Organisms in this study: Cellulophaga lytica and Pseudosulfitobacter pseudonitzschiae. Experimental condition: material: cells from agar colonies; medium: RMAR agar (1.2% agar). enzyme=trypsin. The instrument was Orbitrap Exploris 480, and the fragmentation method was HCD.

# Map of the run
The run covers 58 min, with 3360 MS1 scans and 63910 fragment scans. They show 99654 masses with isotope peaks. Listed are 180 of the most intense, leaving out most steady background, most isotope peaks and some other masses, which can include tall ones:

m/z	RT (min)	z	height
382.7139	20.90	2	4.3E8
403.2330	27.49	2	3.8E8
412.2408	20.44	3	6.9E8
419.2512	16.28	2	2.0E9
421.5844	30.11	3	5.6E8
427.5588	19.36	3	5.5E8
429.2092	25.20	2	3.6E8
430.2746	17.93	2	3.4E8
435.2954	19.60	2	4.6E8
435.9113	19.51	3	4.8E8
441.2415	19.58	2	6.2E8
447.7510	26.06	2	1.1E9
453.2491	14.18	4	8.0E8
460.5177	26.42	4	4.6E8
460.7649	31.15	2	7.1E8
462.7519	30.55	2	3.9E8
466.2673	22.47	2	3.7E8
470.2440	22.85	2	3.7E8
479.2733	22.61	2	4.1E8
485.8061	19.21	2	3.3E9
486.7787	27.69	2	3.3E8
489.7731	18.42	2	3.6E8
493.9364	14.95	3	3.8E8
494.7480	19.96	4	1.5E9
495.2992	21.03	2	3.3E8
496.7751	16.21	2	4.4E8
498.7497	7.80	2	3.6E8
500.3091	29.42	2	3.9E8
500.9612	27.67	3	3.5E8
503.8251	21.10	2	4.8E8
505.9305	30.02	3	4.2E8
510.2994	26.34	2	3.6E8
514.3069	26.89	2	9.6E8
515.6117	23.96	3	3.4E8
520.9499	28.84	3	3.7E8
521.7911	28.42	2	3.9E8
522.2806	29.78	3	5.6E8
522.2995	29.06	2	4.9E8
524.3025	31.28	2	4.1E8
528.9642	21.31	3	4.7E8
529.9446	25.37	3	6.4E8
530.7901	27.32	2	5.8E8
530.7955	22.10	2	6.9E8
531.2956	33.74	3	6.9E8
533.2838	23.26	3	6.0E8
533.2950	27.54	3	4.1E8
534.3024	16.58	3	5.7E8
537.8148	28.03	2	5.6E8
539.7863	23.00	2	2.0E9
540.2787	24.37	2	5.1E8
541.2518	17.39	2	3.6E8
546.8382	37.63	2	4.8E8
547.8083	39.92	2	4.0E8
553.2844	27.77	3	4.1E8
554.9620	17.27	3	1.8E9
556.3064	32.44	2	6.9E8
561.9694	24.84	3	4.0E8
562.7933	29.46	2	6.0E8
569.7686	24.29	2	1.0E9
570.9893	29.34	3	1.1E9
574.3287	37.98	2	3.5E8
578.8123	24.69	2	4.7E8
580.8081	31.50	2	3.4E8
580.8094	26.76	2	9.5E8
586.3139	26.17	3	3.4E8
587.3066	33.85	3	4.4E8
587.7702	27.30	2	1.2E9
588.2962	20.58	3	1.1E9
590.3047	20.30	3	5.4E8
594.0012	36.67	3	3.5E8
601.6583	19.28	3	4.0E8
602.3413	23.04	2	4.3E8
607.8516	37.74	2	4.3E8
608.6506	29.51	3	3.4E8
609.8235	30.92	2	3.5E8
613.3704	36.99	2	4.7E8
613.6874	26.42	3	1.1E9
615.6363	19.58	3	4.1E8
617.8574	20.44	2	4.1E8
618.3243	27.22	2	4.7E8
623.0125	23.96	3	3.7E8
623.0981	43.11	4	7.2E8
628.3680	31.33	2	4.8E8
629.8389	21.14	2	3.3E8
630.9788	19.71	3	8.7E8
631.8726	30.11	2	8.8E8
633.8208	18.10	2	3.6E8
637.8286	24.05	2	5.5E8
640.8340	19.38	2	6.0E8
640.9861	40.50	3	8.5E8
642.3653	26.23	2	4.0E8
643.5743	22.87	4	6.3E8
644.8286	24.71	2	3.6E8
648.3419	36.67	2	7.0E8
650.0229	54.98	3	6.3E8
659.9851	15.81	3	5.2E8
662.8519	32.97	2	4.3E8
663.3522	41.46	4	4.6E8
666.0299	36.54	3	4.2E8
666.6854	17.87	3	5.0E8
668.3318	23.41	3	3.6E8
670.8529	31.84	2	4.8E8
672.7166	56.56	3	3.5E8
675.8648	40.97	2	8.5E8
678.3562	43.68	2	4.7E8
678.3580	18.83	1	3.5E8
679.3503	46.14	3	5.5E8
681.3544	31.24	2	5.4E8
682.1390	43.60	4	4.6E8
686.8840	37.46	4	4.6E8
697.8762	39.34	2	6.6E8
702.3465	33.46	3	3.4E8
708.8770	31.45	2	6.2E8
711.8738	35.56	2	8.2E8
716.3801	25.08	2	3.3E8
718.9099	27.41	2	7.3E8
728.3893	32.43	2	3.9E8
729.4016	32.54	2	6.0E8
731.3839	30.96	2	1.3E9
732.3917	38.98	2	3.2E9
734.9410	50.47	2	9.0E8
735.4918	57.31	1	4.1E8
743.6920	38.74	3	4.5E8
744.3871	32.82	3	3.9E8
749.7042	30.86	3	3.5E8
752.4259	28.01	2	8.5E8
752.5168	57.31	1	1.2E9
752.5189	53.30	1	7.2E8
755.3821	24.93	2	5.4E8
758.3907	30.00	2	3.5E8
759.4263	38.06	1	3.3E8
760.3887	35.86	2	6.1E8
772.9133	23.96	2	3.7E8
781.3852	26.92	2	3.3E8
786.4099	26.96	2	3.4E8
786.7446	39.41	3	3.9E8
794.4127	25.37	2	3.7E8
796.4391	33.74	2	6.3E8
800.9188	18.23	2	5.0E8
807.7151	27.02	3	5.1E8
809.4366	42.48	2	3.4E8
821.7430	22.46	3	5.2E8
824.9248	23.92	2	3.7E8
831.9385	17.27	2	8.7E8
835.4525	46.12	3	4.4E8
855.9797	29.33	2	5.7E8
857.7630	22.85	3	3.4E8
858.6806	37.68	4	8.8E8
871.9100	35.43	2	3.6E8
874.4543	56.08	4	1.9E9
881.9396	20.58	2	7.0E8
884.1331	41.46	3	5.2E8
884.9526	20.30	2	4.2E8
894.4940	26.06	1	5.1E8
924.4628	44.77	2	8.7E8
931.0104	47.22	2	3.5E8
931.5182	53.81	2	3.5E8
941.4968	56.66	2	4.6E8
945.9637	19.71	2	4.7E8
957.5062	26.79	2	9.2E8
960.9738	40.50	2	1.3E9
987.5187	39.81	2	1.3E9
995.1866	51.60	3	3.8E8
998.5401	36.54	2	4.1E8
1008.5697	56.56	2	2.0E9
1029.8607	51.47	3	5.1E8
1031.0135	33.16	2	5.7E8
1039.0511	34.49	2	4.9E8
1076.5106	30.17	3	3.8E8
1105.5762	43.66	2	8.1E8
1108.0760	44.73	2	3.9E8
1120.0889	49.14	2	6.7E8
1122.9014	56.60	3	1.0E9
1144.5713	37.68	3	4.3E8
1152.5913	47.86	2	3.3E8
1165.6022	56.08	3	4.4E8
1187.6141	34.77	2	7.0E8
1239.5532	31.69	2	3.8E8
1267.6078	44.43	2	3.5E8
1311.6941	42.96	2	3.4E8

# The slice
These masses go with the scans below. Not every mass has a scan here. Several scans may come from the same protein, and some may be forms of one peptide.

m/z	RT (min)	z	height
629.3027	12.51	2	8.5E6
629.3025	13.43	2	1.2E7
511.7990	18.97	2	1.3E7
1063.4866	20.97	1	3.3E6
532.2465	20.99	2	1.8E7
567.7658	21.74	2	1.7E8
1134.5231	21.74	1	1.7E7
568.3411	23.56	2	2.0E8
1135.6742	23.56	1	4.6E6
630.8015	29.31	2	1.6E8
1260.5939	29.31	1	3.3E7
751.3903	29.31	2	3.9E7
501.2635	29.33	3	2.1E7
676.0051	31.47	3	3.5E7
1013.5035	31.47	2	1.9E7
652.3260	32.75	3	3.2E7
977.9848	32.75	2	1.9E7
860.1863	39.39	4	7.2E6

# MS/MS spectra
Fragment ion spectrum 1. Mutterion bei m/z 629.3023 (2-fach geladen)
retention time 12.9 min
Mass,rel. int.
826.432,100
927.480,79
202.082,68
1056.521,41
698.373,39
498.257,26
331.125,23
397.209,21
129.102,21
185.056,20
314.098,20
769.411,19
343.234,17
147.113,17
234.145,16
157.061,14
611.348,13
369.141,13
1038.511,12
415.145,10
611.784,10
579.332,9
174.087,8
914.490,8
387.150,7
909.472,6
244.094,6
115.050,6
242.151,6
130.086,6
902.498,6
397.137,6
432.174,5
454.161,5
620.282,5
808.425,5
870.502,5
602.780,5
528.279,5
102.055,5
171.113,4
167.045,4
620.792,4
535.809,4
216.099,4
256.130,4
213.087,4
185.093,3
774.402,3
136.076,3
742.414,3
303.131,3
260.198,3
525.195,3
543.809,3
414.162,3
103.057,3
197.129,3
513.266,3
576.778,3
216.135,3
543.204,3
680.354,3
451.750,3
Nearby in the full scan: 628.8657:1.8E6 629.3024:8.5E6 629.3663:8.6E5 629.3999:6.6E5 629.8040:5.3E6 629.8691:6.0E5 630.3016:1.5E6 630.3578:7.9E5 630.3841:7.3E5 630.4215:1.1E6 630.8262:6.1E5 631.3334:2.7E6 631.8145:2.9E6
Matches:
- SNETGASLTYSK: near certain, 99%
Fragment assignments:
y1 147.113
y2 234.145
y3 397.209
y4 498.257
y6 698.373
y7 769.411
y8 826.432
y9 927.480
y10 1056.521
b2 202.082
b3 331.125
b4 432.174
y1-H2O 129.102
y1-NH3 130.086
y2-H2O 216.135
y8-H2O 808.425
y9-H2O 909.472
y10-H2O 1038.511
y11-H2O++ 576.778
b2-NH3 185.056
b3-NH3 314.098
b4-H2O 414.162
b4-NH3 415.145
b6-NH3 543.204
a2 174.087
a3 303.131
precursor-NH3++ 620.792
int(GAS) 216.099
int(NE) 244.094
immonium E 102.055
immonium Y 136.076
Looks chimeric with: VSSLKQDGVPVK (2+, m/z 628.87): y3 343.234, y7 742.414, y8 870.502, b9 914.490

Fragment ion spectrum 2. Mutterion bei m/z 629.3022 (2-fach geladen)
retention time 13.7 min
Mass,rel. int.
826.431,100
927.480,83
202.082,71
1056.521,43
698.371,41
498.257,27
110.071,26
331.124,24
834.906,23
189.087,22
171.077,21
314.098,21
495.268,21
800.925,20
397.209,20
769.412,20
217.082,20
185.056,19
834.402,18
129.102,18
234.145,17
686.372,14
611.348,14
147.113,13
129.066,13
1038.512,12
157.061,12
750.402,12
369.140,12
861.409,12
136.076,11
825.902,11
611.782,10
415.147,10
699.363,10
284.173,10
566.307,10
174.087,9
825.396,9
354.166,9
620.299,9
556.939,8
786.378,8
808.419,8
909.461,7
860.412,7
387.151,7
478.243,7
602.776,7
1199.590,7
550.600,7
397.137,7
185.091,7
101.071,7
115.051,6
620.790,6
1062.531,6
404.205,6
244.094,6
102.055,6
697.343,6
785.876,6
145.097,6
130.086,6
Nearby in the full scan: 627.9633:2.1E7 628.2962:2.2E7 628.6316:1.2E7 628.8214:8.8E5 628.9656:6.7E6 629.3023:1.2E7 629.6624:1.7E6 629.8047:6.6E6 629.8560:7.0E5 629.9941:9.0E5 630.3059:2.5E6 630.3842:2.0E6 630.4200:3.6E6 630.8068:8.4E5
The same precursor as scan 1. The peaks in common include scan 1's y2, y3, y4, y6, y7, y8, y9 and y10.
Matches:
- SNETGASLTYSK: near certain, 99%
Fragment assignments:
y1 147.113
y2 234.145
y3 397.209
y4 498.257
y5 611.348
y6 698.371
y7 769.412
y8 826.431
y9 927.480
y10 1056.521
b2 202.082
b3 331.124
y1-H2O 129.102
y1-NH3 130.086
y8-H2O 808.419
y9-H2O 909.461
y10-H2O 1038.512
b2-NH3 185.056
b3-NH3 314.098
b4-NH3 415.147
a2 174.087
precursor-H2O++ 620.299
precursor-NH3++ 620.790
int(GA-CO) 101.071
int(GA) 129.066
int(NE) 244.094
immonium E 102.055
immonium Y 136.076

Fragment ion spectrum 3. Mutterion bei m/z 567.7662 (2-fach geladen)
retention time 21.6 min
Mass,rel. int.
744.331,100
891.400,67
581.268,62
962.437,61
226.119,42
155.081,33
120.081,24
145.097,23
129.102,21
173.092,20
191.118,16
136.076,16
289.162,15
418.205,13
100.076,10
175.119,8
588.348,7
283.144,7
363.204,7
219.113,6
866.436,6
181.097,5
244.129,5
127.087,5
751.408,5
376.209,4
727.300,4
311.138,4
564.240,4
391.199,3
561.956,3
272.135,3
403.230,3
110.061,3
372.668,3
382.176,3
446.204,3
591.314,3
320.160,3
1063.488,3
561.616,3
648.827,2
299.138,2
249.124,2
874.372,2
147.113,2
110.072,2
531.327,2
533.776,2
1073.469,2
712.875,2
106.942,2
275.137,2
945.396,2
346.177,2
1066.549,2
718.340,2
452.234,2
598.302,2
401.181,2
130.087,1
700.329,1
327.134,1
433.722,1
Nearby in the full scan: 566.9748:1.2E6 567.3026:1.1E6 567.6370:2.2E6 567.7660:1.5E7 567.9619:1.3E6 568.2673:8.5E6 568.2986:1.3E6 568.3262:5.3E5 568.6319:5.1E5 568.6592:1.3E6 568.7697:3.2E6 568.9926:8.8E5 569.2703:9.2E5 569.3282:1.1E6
Matches:
- ATAFYYENR: near certain, 99%
Fragment assignments:
y1 175.119
y2 289.162
y3 418.205
y4 581.268
y5 744.331
y5++ 372.668
y6 891.400
y6++ 446.204
y7 962.437
y8 1063.488
b2 173.092
b3 244.129
b4 391.199
y2-NH3 272.135
y3-NH3 401.181
y4-NH3 564.240
y5-NH3 727.300
y6-NH3 874.372
b2-H2O 155.081
b3-H2O 226.119
a2 145.097
a4 363.204
int(AF-CO) 191.118
int(AF) 219.113
int(FY-CO) 283.144
int(YY-CO) 299.138
int(FY) 311.138
int(TAF) 320.160
int(YY) 327.134
int(AFY) 382.176
immonium F 120.081
immonium Y 136.076

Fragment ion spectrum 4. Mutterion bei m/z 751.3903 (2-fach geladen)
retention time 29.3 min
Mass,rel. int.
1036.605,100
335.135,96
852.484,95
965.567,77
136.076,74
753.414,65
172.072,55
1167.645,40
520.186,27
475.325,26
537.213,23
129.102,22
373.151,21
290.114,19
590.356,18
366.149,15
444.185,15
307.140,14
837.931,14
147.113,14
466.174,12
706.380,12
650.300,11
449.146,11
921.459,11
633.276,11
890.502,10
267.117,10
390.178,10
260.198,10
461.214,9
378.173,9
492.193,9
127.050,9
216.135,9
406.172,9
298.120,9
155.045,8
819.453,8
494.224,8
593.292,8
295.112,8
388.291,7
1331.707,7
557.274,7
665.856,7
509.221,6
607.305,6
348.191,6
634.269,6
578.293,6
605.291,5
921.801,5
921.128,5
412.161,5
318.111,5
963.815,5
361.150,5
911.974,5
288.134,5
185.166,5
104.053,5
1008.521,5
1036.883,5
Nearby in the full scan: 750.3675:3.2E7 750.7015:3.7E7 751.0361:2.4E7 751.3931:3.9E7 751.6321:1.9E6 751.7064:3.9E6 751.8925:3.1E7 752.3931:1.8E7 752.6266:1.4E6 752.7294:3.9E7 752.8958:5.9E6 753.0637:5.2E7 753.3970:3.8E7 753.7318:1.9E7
Matches:
- GNYMAIVYDSKLK: near certain, 99%
Fragment assignments:
y1 147.113
y2 260.198
y3 388.291
y4 475.325
y5 590.356
y6 753.414
y7 852.484
y8 965.567
y9 1036.605
y10 1167.645
y11++ 665.856
b2 172.072
b3 335.135
b4 466.174
b5 537.213
b6 650.300
y1-H2O 129.102
b2-NH3 155.045
b3-NH3 318.111
b4-NH3 449.146
b5-NH3 520.186
b6-NH3 633.276
a3 307.140
a5 509.221
int(SK) 216.135
int(YM-CO) 267.117
int(YM) 295.112
int(YMA) 366.149
int(YDSK) 494.224
immonium M 104.053
immonium Y 136.076

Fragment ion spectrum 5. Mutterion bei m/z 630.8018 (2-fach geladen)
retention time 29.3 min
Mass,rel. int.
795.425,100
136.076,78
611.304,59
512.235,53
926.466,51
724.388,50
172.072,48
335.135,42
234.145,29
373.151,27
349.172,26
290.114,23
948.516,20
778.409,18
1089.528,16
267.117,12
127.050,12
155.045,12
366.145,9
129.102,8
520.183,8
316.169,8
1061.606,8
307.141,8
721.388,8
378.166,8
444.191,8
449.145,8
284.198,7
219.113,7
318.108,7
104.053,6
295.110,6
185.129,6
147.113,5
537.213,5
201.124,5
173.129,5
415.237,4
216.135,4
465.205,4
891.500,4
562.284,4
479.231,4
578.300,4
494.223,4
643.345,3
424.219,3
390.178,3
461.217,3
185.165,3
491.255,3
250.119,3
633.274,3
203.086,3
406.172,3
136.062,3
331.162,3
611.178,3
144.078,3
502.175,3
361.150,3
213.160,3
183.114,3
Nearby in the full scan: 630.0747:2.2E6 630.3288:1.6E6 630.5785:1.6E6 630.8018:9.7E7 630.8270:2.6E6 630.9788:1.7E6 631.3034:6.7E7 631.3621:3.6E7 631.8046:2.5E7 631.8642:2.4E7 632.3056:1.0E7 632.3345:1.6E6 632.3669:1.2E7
Against scan 4, this peptide measures about 241.18 Da lighter. Recurring here: that scan's b2, b3, b5 and y1. Moved by the same mass: that scan's y4 to 234.145 (y2 here), y5 to 349.172 (y3 here), y6 to 512.235 (y4 here), y7 to 611.304 (y5 here), y8 to 724.388 (y6 here).
Matches:
- GNYMAIVYDSK: near certain, 99%
Fragment assignments:
y1 147.113
y2 234.145
y3 349.172
y4 512.235
y5 611.304
y6 724.388
y7 795.425
y8 926.466
y9 1089.528
b2 172.072
b3 335.135
b5 537.213
y1-H2O 129.102
y2-H2O 216.135
y3-H2O 331.162
y4-H2O 494.223
b2-NH3 155.045
b3-NH3 318.108
b4-NH3 449.145
b5-NH3 520.183
b6-NH3 633.274
a2 144.078
a3 307.141
int(AI) 185.129
int(IV-CO) 185.165
int(MA) 203.086
int(IV) 213.160
int(YM-CO) 267.117
int(AIV) 284.198
int(YM) 295.110
int(MAI) 316.169
int(YMA) 366.145
int(VYD) 378.166
int(MAIV) 415.237
int(YMAI) 479.231
immonium M 104.053
immonium Y 136.076

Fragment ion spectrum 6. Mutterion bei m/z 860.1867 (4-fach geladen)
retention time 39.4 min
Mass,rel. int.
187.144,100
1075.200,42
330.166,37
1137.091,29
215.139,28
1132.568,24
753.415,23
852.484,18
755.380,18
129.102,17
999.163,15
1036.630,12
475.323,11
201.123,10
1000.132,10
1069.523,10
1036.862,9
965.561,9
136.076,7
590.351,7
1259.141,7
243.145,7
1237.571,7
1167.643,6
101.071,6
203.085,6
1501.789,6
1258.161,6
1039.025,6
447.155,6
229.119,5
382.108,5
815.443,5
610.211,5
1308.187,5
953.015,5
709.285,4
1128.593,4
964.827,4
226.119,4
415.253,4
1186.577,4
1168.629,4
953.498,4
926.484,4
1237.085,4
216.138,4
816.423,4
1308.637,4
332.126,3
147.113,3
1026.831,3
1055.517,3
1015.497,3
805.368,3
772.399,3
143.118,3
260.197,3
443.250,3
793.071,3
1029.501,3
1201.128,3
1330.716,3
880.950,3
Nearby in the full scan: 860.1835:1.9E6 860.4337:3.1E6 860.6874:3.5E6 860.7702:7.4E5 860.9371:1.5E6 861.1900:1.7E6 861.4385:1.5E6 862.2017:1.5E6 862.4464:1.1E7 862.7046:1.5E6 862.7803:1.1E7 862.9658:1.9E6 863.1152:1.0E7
Compared with scan 4, the neutral mass is about 1935.95 Da heavier. Shared peaks include scan 4's y1, y2, y4, y5, y6, y7, y8 and y10.
Matches:
- TLDICDYVNKPVGDFQKGNYMAIVYDSKLK: very likely, 90%
Fragment assignments:
y1 147.113
y2 260.197
y4 475.323
y5 590.351
y6 753.415
y7 852.484
y8 965.561
y10 1167.643
y11 1330.716
y13 1501.789
y14++ 815.443
y18++ 1039.025
y20++ 1137.091
y21++ 1201.128
y22++ 1258.161
y24+++ 926.484
y25+++ 964.827
y26+++ 999.163
y27+++ 1036.862
y28+++ 1075.200
b2 215.139
b3 330.166
b4 443.250
b22++ 1237.085
y1-H2O 129.102
a2 187.144
a4 415.253
int(LD-CO) 201.123
int(MA) 203.085
int(LD) 229.119
int(NK) 243.145
int(DIC) 332.126
int(CDY) 382.108
int(DICD) 447.155
immonium Q 101.071
immonium Y 136.076

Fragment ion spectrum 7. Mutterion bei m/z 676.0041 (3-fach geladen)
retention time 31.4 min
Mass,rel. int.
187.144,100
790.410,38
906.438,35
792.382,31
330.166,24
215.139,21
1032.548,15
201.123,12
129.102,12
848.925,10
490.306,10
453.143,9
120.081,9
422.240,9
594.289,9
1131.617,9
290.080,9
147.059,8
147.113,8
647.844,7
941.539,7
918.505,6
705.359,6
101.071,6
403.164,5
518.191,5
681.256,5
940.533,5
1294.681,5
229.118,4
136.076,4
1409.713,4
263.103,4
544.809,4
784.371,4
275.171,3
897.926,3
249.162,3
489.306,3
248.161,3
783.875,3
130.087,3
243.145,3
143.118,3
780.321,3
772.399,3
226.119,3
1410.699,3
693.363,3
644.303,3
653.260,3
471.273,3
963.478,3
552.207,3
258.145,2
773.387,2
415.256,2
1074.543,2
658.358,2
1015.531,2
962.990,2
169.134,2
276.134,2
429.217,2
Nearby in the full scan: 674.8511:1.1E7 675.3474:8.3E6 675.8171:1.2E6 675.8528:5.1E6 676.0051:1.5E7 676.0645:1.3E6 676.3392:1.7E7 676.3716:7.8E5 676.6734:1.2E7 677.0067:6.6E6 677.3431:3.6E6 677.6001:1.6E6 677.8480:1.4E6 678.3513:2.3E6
Compared with scan 6, the neutral mass is about 1411.73 Da lighter. Recurring here: scan 6's b2, b3 and y1.
Matches:
- TLDIC[+71.0371]DYVNKPVGDFQK: very likely, 90%
Fragment assignments:
y1 147.113
y2 275.171
y3 422.240
y5 594.289
y6 693.363
y7 790.410
y8 918.505
y9 1032.548
y10 1131.617
y11 1294.681
y11++ 647.844
y12 1409.713
y12++ 705.359
y13++ 792.382
y14++ 848.925
y15++ 906.438
b2 215.139
b3 330.166
y1-H2O 129.102
y1-NH3 130.087
y2-NH3 258.145
y7-H2O 772.399
y7-NH3 773.387
y9-NH3 1015.531
y13-NH3++ 783.875
y15-NH3++ 897.926
a2 187.144
int(LD-CO) 201.123
int(LD) 229.118
int(NK) 243.145
int(DF) 263.103
int(FQ) 276.134
int(C[+71.0371]D) 290.080
int(DIC[+71.0371]) 403.164
int(C[+71.0371]DY) 453.143
int(DIC[+71.0371]D) 518.191
int(PVGDFQ) 644.303
immonium Q 101.071
immonium F 120.081
immonium Y 136.076
y13-NH3++ 13C 784.371

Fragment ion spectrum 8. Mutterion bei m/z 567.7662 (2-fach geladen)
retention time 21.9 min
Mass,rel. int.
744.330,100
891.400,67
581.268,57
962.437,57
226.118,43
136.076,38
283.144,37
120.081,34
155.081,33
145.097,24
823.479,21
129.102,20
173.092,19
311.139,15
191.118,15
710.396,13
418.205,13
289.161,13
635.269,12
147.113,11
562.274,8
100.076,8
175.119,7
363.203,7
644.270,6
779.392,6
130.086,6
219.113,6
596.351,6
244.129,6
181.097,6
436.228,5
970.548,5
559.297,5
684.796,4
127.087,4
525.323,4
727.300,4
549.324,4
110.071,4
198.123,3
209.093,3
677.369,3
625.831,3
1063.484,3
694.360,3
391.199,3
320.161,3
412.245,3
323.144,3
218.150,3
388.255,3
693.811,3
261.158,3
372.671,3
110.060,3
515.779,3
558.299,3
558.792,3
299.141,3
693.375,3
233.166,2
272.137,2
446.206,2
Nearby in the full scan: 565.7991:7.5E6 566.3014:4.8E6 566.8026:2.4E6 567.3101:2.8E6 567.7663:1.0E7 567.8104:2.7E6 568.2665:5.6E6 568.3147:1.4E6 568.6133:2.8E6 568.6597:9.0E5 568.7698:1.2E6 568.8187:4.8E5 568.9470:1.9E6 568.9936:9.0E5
The same precursor as scan 3 and at about the same time. Shared peaks include that scan's y3, y4, y5, y5++, y6, y6++, y7 and y8.
Matches:
- ATAFYYENR: near certain, 99%
Fragment assignments:
y1 175.119
y2 289.161
y3 418.205
y4 581.268
y5 744.330
y5++ 372.671
y6 891.400
y6++ 446.206
y7 962.437
y8 1063.484
b2 173.092
b3 244.129
b4 391.199
y2-NH3 272.137
y5-NH3 727.300
b2-H2O 155.081
b3-H2O 226.118
a2 145.097
a4 363.203
int(AF-CO) 191.118
int(AF) 219.113
int(FY-CO) 283.144
int(FY) 311.139
int(TAF) 320.161
immonium F 120.081
immonium Y 136.076

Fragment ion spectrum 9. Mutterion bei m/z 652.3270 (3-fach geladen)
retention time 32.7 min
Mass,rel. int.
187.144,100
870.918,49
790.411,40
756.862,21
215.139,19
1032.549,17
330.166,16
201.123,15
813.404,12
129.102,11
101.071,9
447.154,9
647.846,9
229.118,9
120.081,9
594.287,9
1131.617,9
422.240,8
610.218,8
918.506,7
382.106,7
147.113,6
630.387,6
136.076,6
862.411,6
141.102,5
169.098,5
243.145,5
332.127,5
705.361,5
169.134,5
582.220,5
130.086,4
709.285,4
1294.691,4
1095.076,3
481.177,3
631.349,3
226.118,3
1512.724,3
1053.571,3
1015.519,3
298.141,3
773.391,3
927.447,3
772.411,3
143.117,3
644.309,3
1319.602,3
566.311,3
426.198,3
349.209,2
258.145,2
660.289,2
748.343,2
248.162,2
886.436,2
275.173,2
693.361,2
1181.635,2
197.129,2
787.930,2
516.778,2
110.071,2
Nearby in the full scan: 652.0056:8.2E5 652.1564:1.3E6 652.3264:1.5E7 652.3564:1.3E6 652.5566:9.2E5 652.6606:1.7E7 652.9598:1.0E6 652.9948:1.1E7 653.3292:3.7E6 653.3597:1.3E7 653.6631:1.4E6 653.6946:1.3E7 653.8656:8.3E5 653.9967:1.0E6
Against scan 7, this peptide measures about 71.03 Da lighter. Shared peaks include that scan's y6, y7, y8, y9, y10, y11, y11++ and y12++. Shifted by that mass, divided by the ion's charge: scan 7's y13++ to 756.862, y14++ to 813.404, y15++ to 870.918.
Matches:
- TLDICDYVNKPVGDFQK: very likely, 90%
Fragment assignments:
y1 147.113
y2 275.173
y3 422.240
y5 594.287
y6 693.361
y7 790.411
y8 918.506
y9 1032.549
y9++ 516.778
y10 1131.617
y10++ 566.311
y11 1294.691
y11++ 647.846
y12++ 705.361
y13 1512.724
y13++ 756.862
y14++ 813.404
y15++ 870.918
b2 215.139
b3 330.166
y1-H2O 129.102
y1-NH3 130.086
y2-NH3 258.145
y7-NH3 773.391
y9-NH3 1015.519
y13-NH3++ 748.343
y15-NH3++ 862.411
b2-H2O 197.129
a2 187.144
int(LD-CO) 201.123
int(LD) 229.118
int(NK) 243.145
int(DIC) 332.127
int(CDY) 382.106
int(DICD) 447.154
int(CDYV) 481.177
int(PVGDFQ) 644.309
immonium Q 101.071
immonium F 120.081
immonium Y 136.076

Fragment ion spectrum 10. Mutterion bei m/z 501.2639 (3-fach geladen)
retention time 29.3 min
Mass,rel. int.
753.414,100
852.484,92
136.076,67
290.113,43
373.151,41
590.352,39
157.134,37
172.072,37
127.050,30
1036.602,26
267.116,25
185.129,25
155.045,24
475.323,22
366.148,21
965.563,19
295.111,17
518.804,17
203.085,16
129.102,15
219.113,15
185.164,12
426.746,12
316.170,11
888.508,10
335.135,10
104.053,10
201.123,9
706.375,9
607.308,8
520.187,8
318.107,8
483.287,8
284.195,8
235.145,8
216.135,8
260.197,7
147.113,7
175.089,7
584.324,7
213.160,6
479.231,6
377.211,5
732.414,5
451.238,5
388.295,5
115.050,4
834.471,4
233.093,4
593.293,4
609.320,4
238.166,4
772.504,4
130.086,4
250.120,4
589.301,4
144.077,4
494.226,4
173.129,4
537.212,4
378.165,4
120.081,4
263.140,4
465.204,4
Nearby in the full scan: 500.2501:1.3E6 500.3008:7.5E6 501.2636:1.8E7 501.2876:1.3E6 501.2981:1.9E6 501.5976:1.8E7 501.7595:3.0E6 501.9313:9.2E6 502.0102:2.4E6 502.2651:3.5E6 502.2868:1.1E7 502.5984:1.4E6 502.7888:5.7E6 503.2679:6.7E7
Same neutral mass as scan 4, at another charge and at about the same time. Shared peaks include that scan's y2, y3, y4, y5, y6, y7, y8 and y9.
Matches:
- GNYMAIVYDSKLK: near certain, 99%
Fragment assignments:
y1 147.113
y2 260.197
y3 388.295
y4 475.323
y4++ 238.166
y5 590.352
y6 753.414
y6++ 377.211
y7 852.484
y7++ 426.746
y8 965.563
y8++ 483.287
y9 1036.602
y9++ 518.804
y10++ 584.324
b2 172.072
b3 335.135
b5 537.212
y1-H2O 129.102
y1-NH3 130.086
y7-H2O 834.471
b2-NH3 155.045
b3-NH3 318.107
b5-NH3 520.187
a2 144.077
int(AI-CO) 157.134
int(MA-CO) 175.089
int(AI) 185.129
int(IV-CO) 185.164
int(MA) 203.085
int(IV) 213.160
int(SK) 216.135
int(VY-CO) 235.145
int(VY) 263.140
int(YM-CO) 267.116
int(AIV) 284.195
int(YM) 295.111
int(MAI) 316.170
int(YMA) 366.148
int(VYD) 378.165
int(YMAI) 479.231
int(YDSK) 494.226
immonium M 104.053
immonium Y 136.076

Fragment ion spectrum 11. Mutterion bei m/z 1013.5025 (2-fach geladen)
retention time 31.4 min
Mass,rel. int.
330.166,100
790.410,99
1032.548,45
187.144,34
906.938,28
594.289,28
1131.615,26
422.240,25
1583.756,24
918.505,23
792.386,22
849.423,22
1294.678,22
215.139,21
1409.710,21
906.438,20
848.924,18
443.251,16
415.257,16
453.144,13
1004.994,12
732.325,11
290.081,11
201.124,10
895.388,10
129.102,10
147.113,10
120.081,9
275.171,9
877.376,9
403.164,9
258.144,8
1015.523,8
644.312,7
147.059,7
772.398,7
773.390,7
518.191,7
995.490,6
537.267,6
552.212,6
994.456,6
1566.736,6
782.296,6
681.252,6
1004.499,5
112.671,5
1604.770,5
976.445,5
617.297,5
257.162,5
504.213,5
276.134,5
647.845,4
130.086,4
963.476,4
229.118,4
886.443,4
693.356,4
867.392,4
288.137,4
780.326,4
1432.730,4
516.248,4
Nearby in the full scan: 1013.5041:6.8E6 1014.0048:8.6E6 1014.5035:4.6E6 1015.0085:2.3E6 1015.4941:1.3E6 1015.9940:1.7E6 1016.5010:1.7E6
The same neutral mass as scan 7, in a different charge state and at about the same time. Shared peaks include that scan's y9, y10, y11, y11++, y12, y13++, y14++ and y15++.
Matches:
- TLDIC[+71.0371]DYVNKPVGDFQK: very likely, 90%
Fragment assignments:
y1 147.113
y2 275.171
y3 422.240
y4 537.267
y5 594.289
y6 693.356
y7 790.410
y8 918.505
y9 1032.548
y10 1131.615
y11 1294.678
y11++ 647.845
y12 1409.710
y13 1583.756
y13++ 792.386
y14++ 848.924
y15++ 906.438
b2 215.139
b3 330.166
b4 443.251
b5 617.297
b6 732.325
b7 895.388
b8 994.456
b14 1604.770
y1-H2O 129.102
y1-NH3 130.086
y2-H2O 257.162
y2-NH3 258.144
y7-H2O 772.398
y7-NH3 773.390
y9-NH3 1015.523
y13-NH3 1566.736
b7-H2O 877.376
b8-H2O 976.445
a2 187.144
a4 415.257
a7 867.392
precursor-H2O++ 1004.499
precursor-NH3++ 1004.994
int(LD-CO) 201.124
int(LD) 229.118
int(FQ) 276.134
int(IC[+71.0371]) 288.137
int(C[+71.0371]D) 290.081
int(DIC[+71.0371]) 403.164
int(C[+71.0371]DY) 453.144
int(LDIC[+71.0371]) 516.248
int(DIC[+71.0371]D) 518.191
int(C[+71.0371]DYV) 552.212
immonium F 120.081
y14++ 13C 849.423
y15++ 13C 906.938

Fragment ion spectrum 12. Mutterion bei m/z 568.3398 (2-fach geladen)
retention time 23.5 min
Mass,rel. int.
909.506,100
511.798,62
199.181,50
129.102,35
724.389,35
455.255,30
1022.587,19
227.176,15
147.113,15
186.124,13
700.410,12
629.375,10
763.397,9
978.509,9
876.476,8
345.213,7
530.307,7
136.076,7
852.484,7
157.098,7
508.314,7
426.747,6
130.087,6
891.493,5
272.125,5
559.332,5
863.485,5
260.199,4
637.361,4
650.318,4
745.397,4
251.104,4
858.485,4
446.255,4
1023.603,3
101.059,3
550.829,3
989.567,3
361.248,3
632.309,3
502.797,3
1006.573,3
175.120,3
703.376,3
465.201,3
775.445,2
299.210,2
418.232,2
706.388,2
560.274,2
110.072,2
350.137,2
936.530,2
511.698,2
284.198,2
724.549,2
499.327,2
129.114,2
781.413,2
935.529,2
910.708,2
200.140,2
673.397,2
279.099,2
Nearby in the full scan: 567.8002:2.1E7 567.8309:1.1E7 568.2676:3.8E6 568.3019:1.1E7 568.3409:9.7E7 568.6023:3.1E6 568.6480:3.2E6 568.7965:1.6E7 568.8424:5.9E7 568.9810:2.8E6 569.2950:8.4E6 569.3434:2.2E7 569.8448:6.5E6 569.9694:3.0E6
Matches:
- ILGKSEFTLK: near certain, 99%
Fragment assignments:
y1 147.113
y2 260.199
y3 361.248
y4 508.314
y5 637.361
y6 724.389
y7 852.484
y7++ 426.747
y8 909.506
y8++ 455.255
y9 1022.587
y9++ 511.798
b2 227.176
b3 284.198
b5 499.327
b7 775.445
b8 876.476
b9 989.567
y1-H2O 129.102
y1-NH3 130.087
y6-H2O 706.388
y7-NH3++ 418.232
y8-H2O 891.493
y8-H2O++ 446.255
y9-H2O++ 502.797
b8-H2O 858.485
a2 199.181
precursor-H2O++ 559.332
int(GK) 186.124
int(LGK) 299.210
int(SEFT) 465.201
Looks chimeric with: GVDYAVNLQR (2+, m/z 567.80): b2 157.098, y1 175.120, b3 272.125, y4 530.307, y5 629.375, y6 700.410

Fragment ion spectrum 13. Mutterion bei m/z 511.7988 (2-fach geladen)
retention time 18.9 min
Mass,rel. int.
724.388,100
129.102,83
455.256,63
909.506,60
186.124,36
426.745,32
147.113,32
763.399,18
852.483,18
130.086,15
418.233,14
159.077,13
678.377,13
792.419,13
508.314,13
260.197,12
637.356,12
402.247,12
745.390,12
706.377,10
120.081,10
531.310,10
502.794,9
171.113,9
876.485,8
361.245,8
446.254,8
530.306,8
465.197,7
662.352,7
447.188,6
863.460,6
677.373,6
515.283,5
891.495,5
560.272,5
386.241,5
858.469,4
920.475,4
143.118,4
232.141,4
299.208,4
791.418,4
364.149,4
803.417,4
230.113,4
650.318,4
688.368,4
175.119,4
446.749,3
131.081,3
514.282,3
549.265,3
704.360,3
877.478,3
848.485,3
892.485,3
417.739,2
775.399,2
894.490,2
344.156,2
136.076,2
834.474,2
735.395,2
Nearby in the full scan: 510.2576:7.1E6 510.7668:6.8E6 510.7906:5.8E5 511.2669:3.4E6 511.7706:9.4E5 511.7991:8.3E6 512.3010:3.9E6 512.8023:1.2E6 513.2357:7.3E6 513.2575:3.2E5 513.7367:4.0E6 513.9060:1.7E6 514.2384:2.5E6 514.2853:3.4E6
Against scan 12, the neutral mass is about 113.08 Da lighter. Shared peaks include scan 12's y3, y4, y5, y6, y7, y7++, y8 and y8++. Moved by the same mass: scan 12's b3 to 171.113 (b2 here), b5 to 386.241 (b4 here), b7 to 662.352 (b6 here), b8 to 763.399 (b7 here), b9 to 876.485 (b8 here).
Matches:
- LGKSEFTLK: near certain, 99%
Fragment assignments:
y1 147.113
y2 260.197
y3 361.245
y4 508.314
y5 637.356
y6 724.388
y7 852.483
y7++ 426.745
y8 909.506
y8++ 455.256
b2 171.113
b3 299.208
b4 386.241
b5 515.283
b6 662.352
b7 763.399
b8 876.485
y1-H2O 129.102
y1-NH3 130.086
y6-H2O 706.377
y7-H2O 834.474
y7-H2O++ 417.739
y7-NH3++ 418.233
y8-H2O 891.495
y8-NH3 892.485
y8-H2O++ 446.254
b7-H2O 745.390
b8-H2O 858.469
a2 143.118
a8 848.485
precursor-H2O++ 502.794
int(GK) 186.124
int(SEF) 364.149
int(SEFT) 465.197
immonium F 120.081

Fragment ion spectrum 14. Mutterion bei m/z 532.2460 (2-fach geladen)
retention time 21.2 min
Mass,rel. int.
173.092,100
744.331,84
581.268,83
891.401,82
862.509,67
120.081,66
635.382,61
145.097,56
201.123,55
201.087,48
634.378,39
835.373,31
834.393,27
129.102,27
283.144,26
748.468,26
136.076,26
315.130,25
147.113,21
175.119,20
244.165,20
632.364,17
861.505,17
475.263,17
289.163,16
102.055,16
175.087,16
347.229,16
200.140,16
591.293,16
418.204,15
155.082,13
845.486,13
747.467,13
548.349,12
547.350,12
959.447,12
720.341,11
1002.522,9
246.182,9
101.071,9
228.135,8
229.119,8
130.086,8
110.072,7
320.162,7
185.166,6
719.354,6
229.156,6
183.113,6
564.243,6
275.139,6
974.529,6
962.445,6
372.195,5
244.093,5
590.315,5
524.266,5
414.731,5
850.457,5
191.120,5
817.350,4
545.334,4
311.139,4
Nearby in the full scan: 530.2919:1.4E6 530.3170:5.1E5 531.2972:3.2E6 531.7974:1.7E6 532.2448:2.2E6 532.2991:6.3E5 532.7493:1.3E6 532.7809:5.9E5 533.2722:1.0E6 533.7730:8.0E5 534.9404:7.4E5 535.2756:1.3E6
Relative to scan 3, this peptide measures about 71.04 Da lighter. Shared peaks include scan 3's y1, y2, y3, y4, y5, y6 and y7. Moved by the same mass: that scan's b3 to 173.092 (b2 here), b4 to 320.162 (b3 here).
Matches:
- TAFYYENR: near certain, 99%
Fragment assignments:
y1 175.119
y2 289.163
y3 418.204
y4 581.268
y5 744.331
y6 891.401
y7 962.445
b2 173.092
b3 320.162
y4-NH3 564.243
b2-H2O 155.082
a2 145.097
int(EN) 244.093
int(FY-CO) 283.144
int(FY) 311.139
immonium E 102.055
immonium F 120.081
immonium Y 136.076

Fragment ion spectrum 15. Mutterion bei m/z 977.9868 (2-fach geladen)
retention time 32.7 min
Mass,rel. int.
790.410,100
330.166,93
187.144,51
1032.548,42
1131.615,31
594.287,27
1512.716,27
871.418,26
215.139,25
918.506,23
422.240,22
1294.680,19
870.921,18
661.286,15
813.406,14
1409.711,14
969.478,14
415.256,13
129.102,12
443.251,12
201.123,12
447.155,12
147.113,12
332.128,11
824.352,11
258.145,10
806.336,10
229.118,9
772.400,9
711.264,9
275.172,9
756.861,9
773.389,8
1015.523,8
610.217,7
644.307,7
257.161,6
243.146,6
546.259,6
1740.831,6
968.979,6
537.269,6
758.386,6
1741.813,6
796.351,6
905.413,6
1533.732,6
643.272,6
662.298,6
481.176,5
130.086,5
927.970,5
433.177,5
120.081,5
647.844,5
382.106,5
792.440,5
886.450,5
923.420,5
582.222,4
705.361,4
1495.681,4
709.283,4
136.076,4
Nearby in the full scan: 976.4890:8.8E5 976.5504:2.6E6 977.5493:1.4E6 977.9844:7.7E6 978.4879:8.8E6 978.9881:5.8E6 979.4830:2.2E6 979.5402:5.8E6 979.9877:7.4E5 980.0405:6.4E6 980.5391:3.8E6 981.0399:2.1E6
Same neutral mass as scan 9, at another charge and at about the same time. Shared peaks include scan 9's y10, y11, y11++, y12++, y13, y13++, y14++ and y15++.
Matches:
- TLDICDYVNKPVGDFQK: very likely, 90%
Fragment assignments:
y1 147.113
y2 275.172
y3 422.240
y4 537.269
y5 594.287
y7 790.410
y8 918.506
y9 1032.548
y10 1131.615
y11 1294.680
y11++ 647.844
y12 1409.711
y12++ 705.361
y13 1512.716
y13++ 756.861
y14++ 813.406
y15 1740.831
y15++ 870.921
b2 215.139
b3 330.166
b4 443.251
b5 546.259
b6 661.286
b7 824.352
b8 923.420
b14 1533.732
y1-H2O 129.102
y1-NH3 130.086
y2-H2O 257.161
y2-NH3 258.145
y7-H2O 772.400
y7-NH3 773.389
y9-NH3 1015.523
y13-NH3 1495.681
b6-H2O 643.272
b7-H2O 806.336
b8-H2O 905.413
a2 187.144
a4 415.256
a7 796.351
precursor-H2O++ 968.979
precursor-NH3++ 969.478
int(LD-CO) 201.123
int(LD) 229.118
int(NK) 243.146
int(DIC) 332.128
int(CDY) 382.106
int(DICD) 447.155
int(CDYV) 481.176
int(PVGDFQ) 644.307
immonium F 120.081
immonium Y 136.076
y15++ 13C 871.418

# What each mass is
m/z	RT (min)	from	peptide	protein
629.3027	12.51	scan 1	SNETGASLTYSK	Chromosome partitioning protein ParA (F0RAG0)
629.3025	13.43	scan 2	SNETGASLTYSK	Chromosome partitioning protein ParA (F0RAG0)
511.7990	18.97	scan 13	LGKSEFTLK	Chromosome partitioning protein ParA (F0RAG0)
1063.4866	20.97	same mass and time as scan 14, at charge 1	TAFYYENR	Chromosome partitioning protein ParA (F0RAG0)
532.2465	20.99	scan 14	TAFYYENR	Chromosome partitioning protein ParA (F0RAG0)
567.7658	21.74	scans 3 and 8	ATAFYYENR	Chromosome partitioning protein ParA (F0RAG0)
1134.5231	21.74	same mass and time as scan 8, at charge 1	ATAFYYENR	Chromosome partitioning protein ParA (F0RAG0)
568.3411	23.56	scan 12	ILGKSEFTLK	Chromosome partitioning protein ParA (F0RAG0)
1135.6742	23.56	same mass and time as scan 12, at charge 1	ILGKSEFTLK	Chromosome partitioning protein ParA (F0RAG0)
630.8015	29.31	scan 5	GNYMAIVYDSK	Chromosome partitioning protein ParA (F0RAG0)
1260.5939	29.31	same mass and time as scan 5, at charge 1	GNYMAIVYDSK	Chromosome partitioning protein ParA (F0RAG0)
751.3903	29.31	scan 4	GNYMAIVYDSKLK	Chromosome partitioning protein ParA (F0RAG0)
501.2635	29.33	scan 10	GNYMAIVYDSKLK	Chromosome partitioning protein ParA (F0RAG0)
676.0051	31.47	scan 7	TLDIC[+71.0371]DYVNKPVGDFQK	Chromosome partitioning protein ParA (F0RAG0)
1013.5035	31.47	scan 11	TLDIC[+71.0371]DYVNKPVGDFQK	Chromosome partitioning protein ParA (F0RAG0)
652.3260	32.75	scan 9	TLDICDYVNKPVGDFQK	Chromosome partitioning protein ParA (F0RAG0)
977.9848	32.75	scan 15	TLDICDYVNKPVGDFQK	Chromosome partitioning protein ParA (F0RAG0)
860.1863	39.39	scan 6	TLDICDYVNKPVGDFQKGNYMAIVYDSKLK	Chromosome partitioning protein ParA (F0RAG0)

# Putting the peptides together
- Scans 1, 2, 3, 4, 5, 6, 7, 8, 9, 10, 11, 12, 13, 14 and 15: 9 peptides of Chromosome partitioning protein ParA (Celly_2706, F0RAG0). These scans cover residues 235-295 of its 295 residues.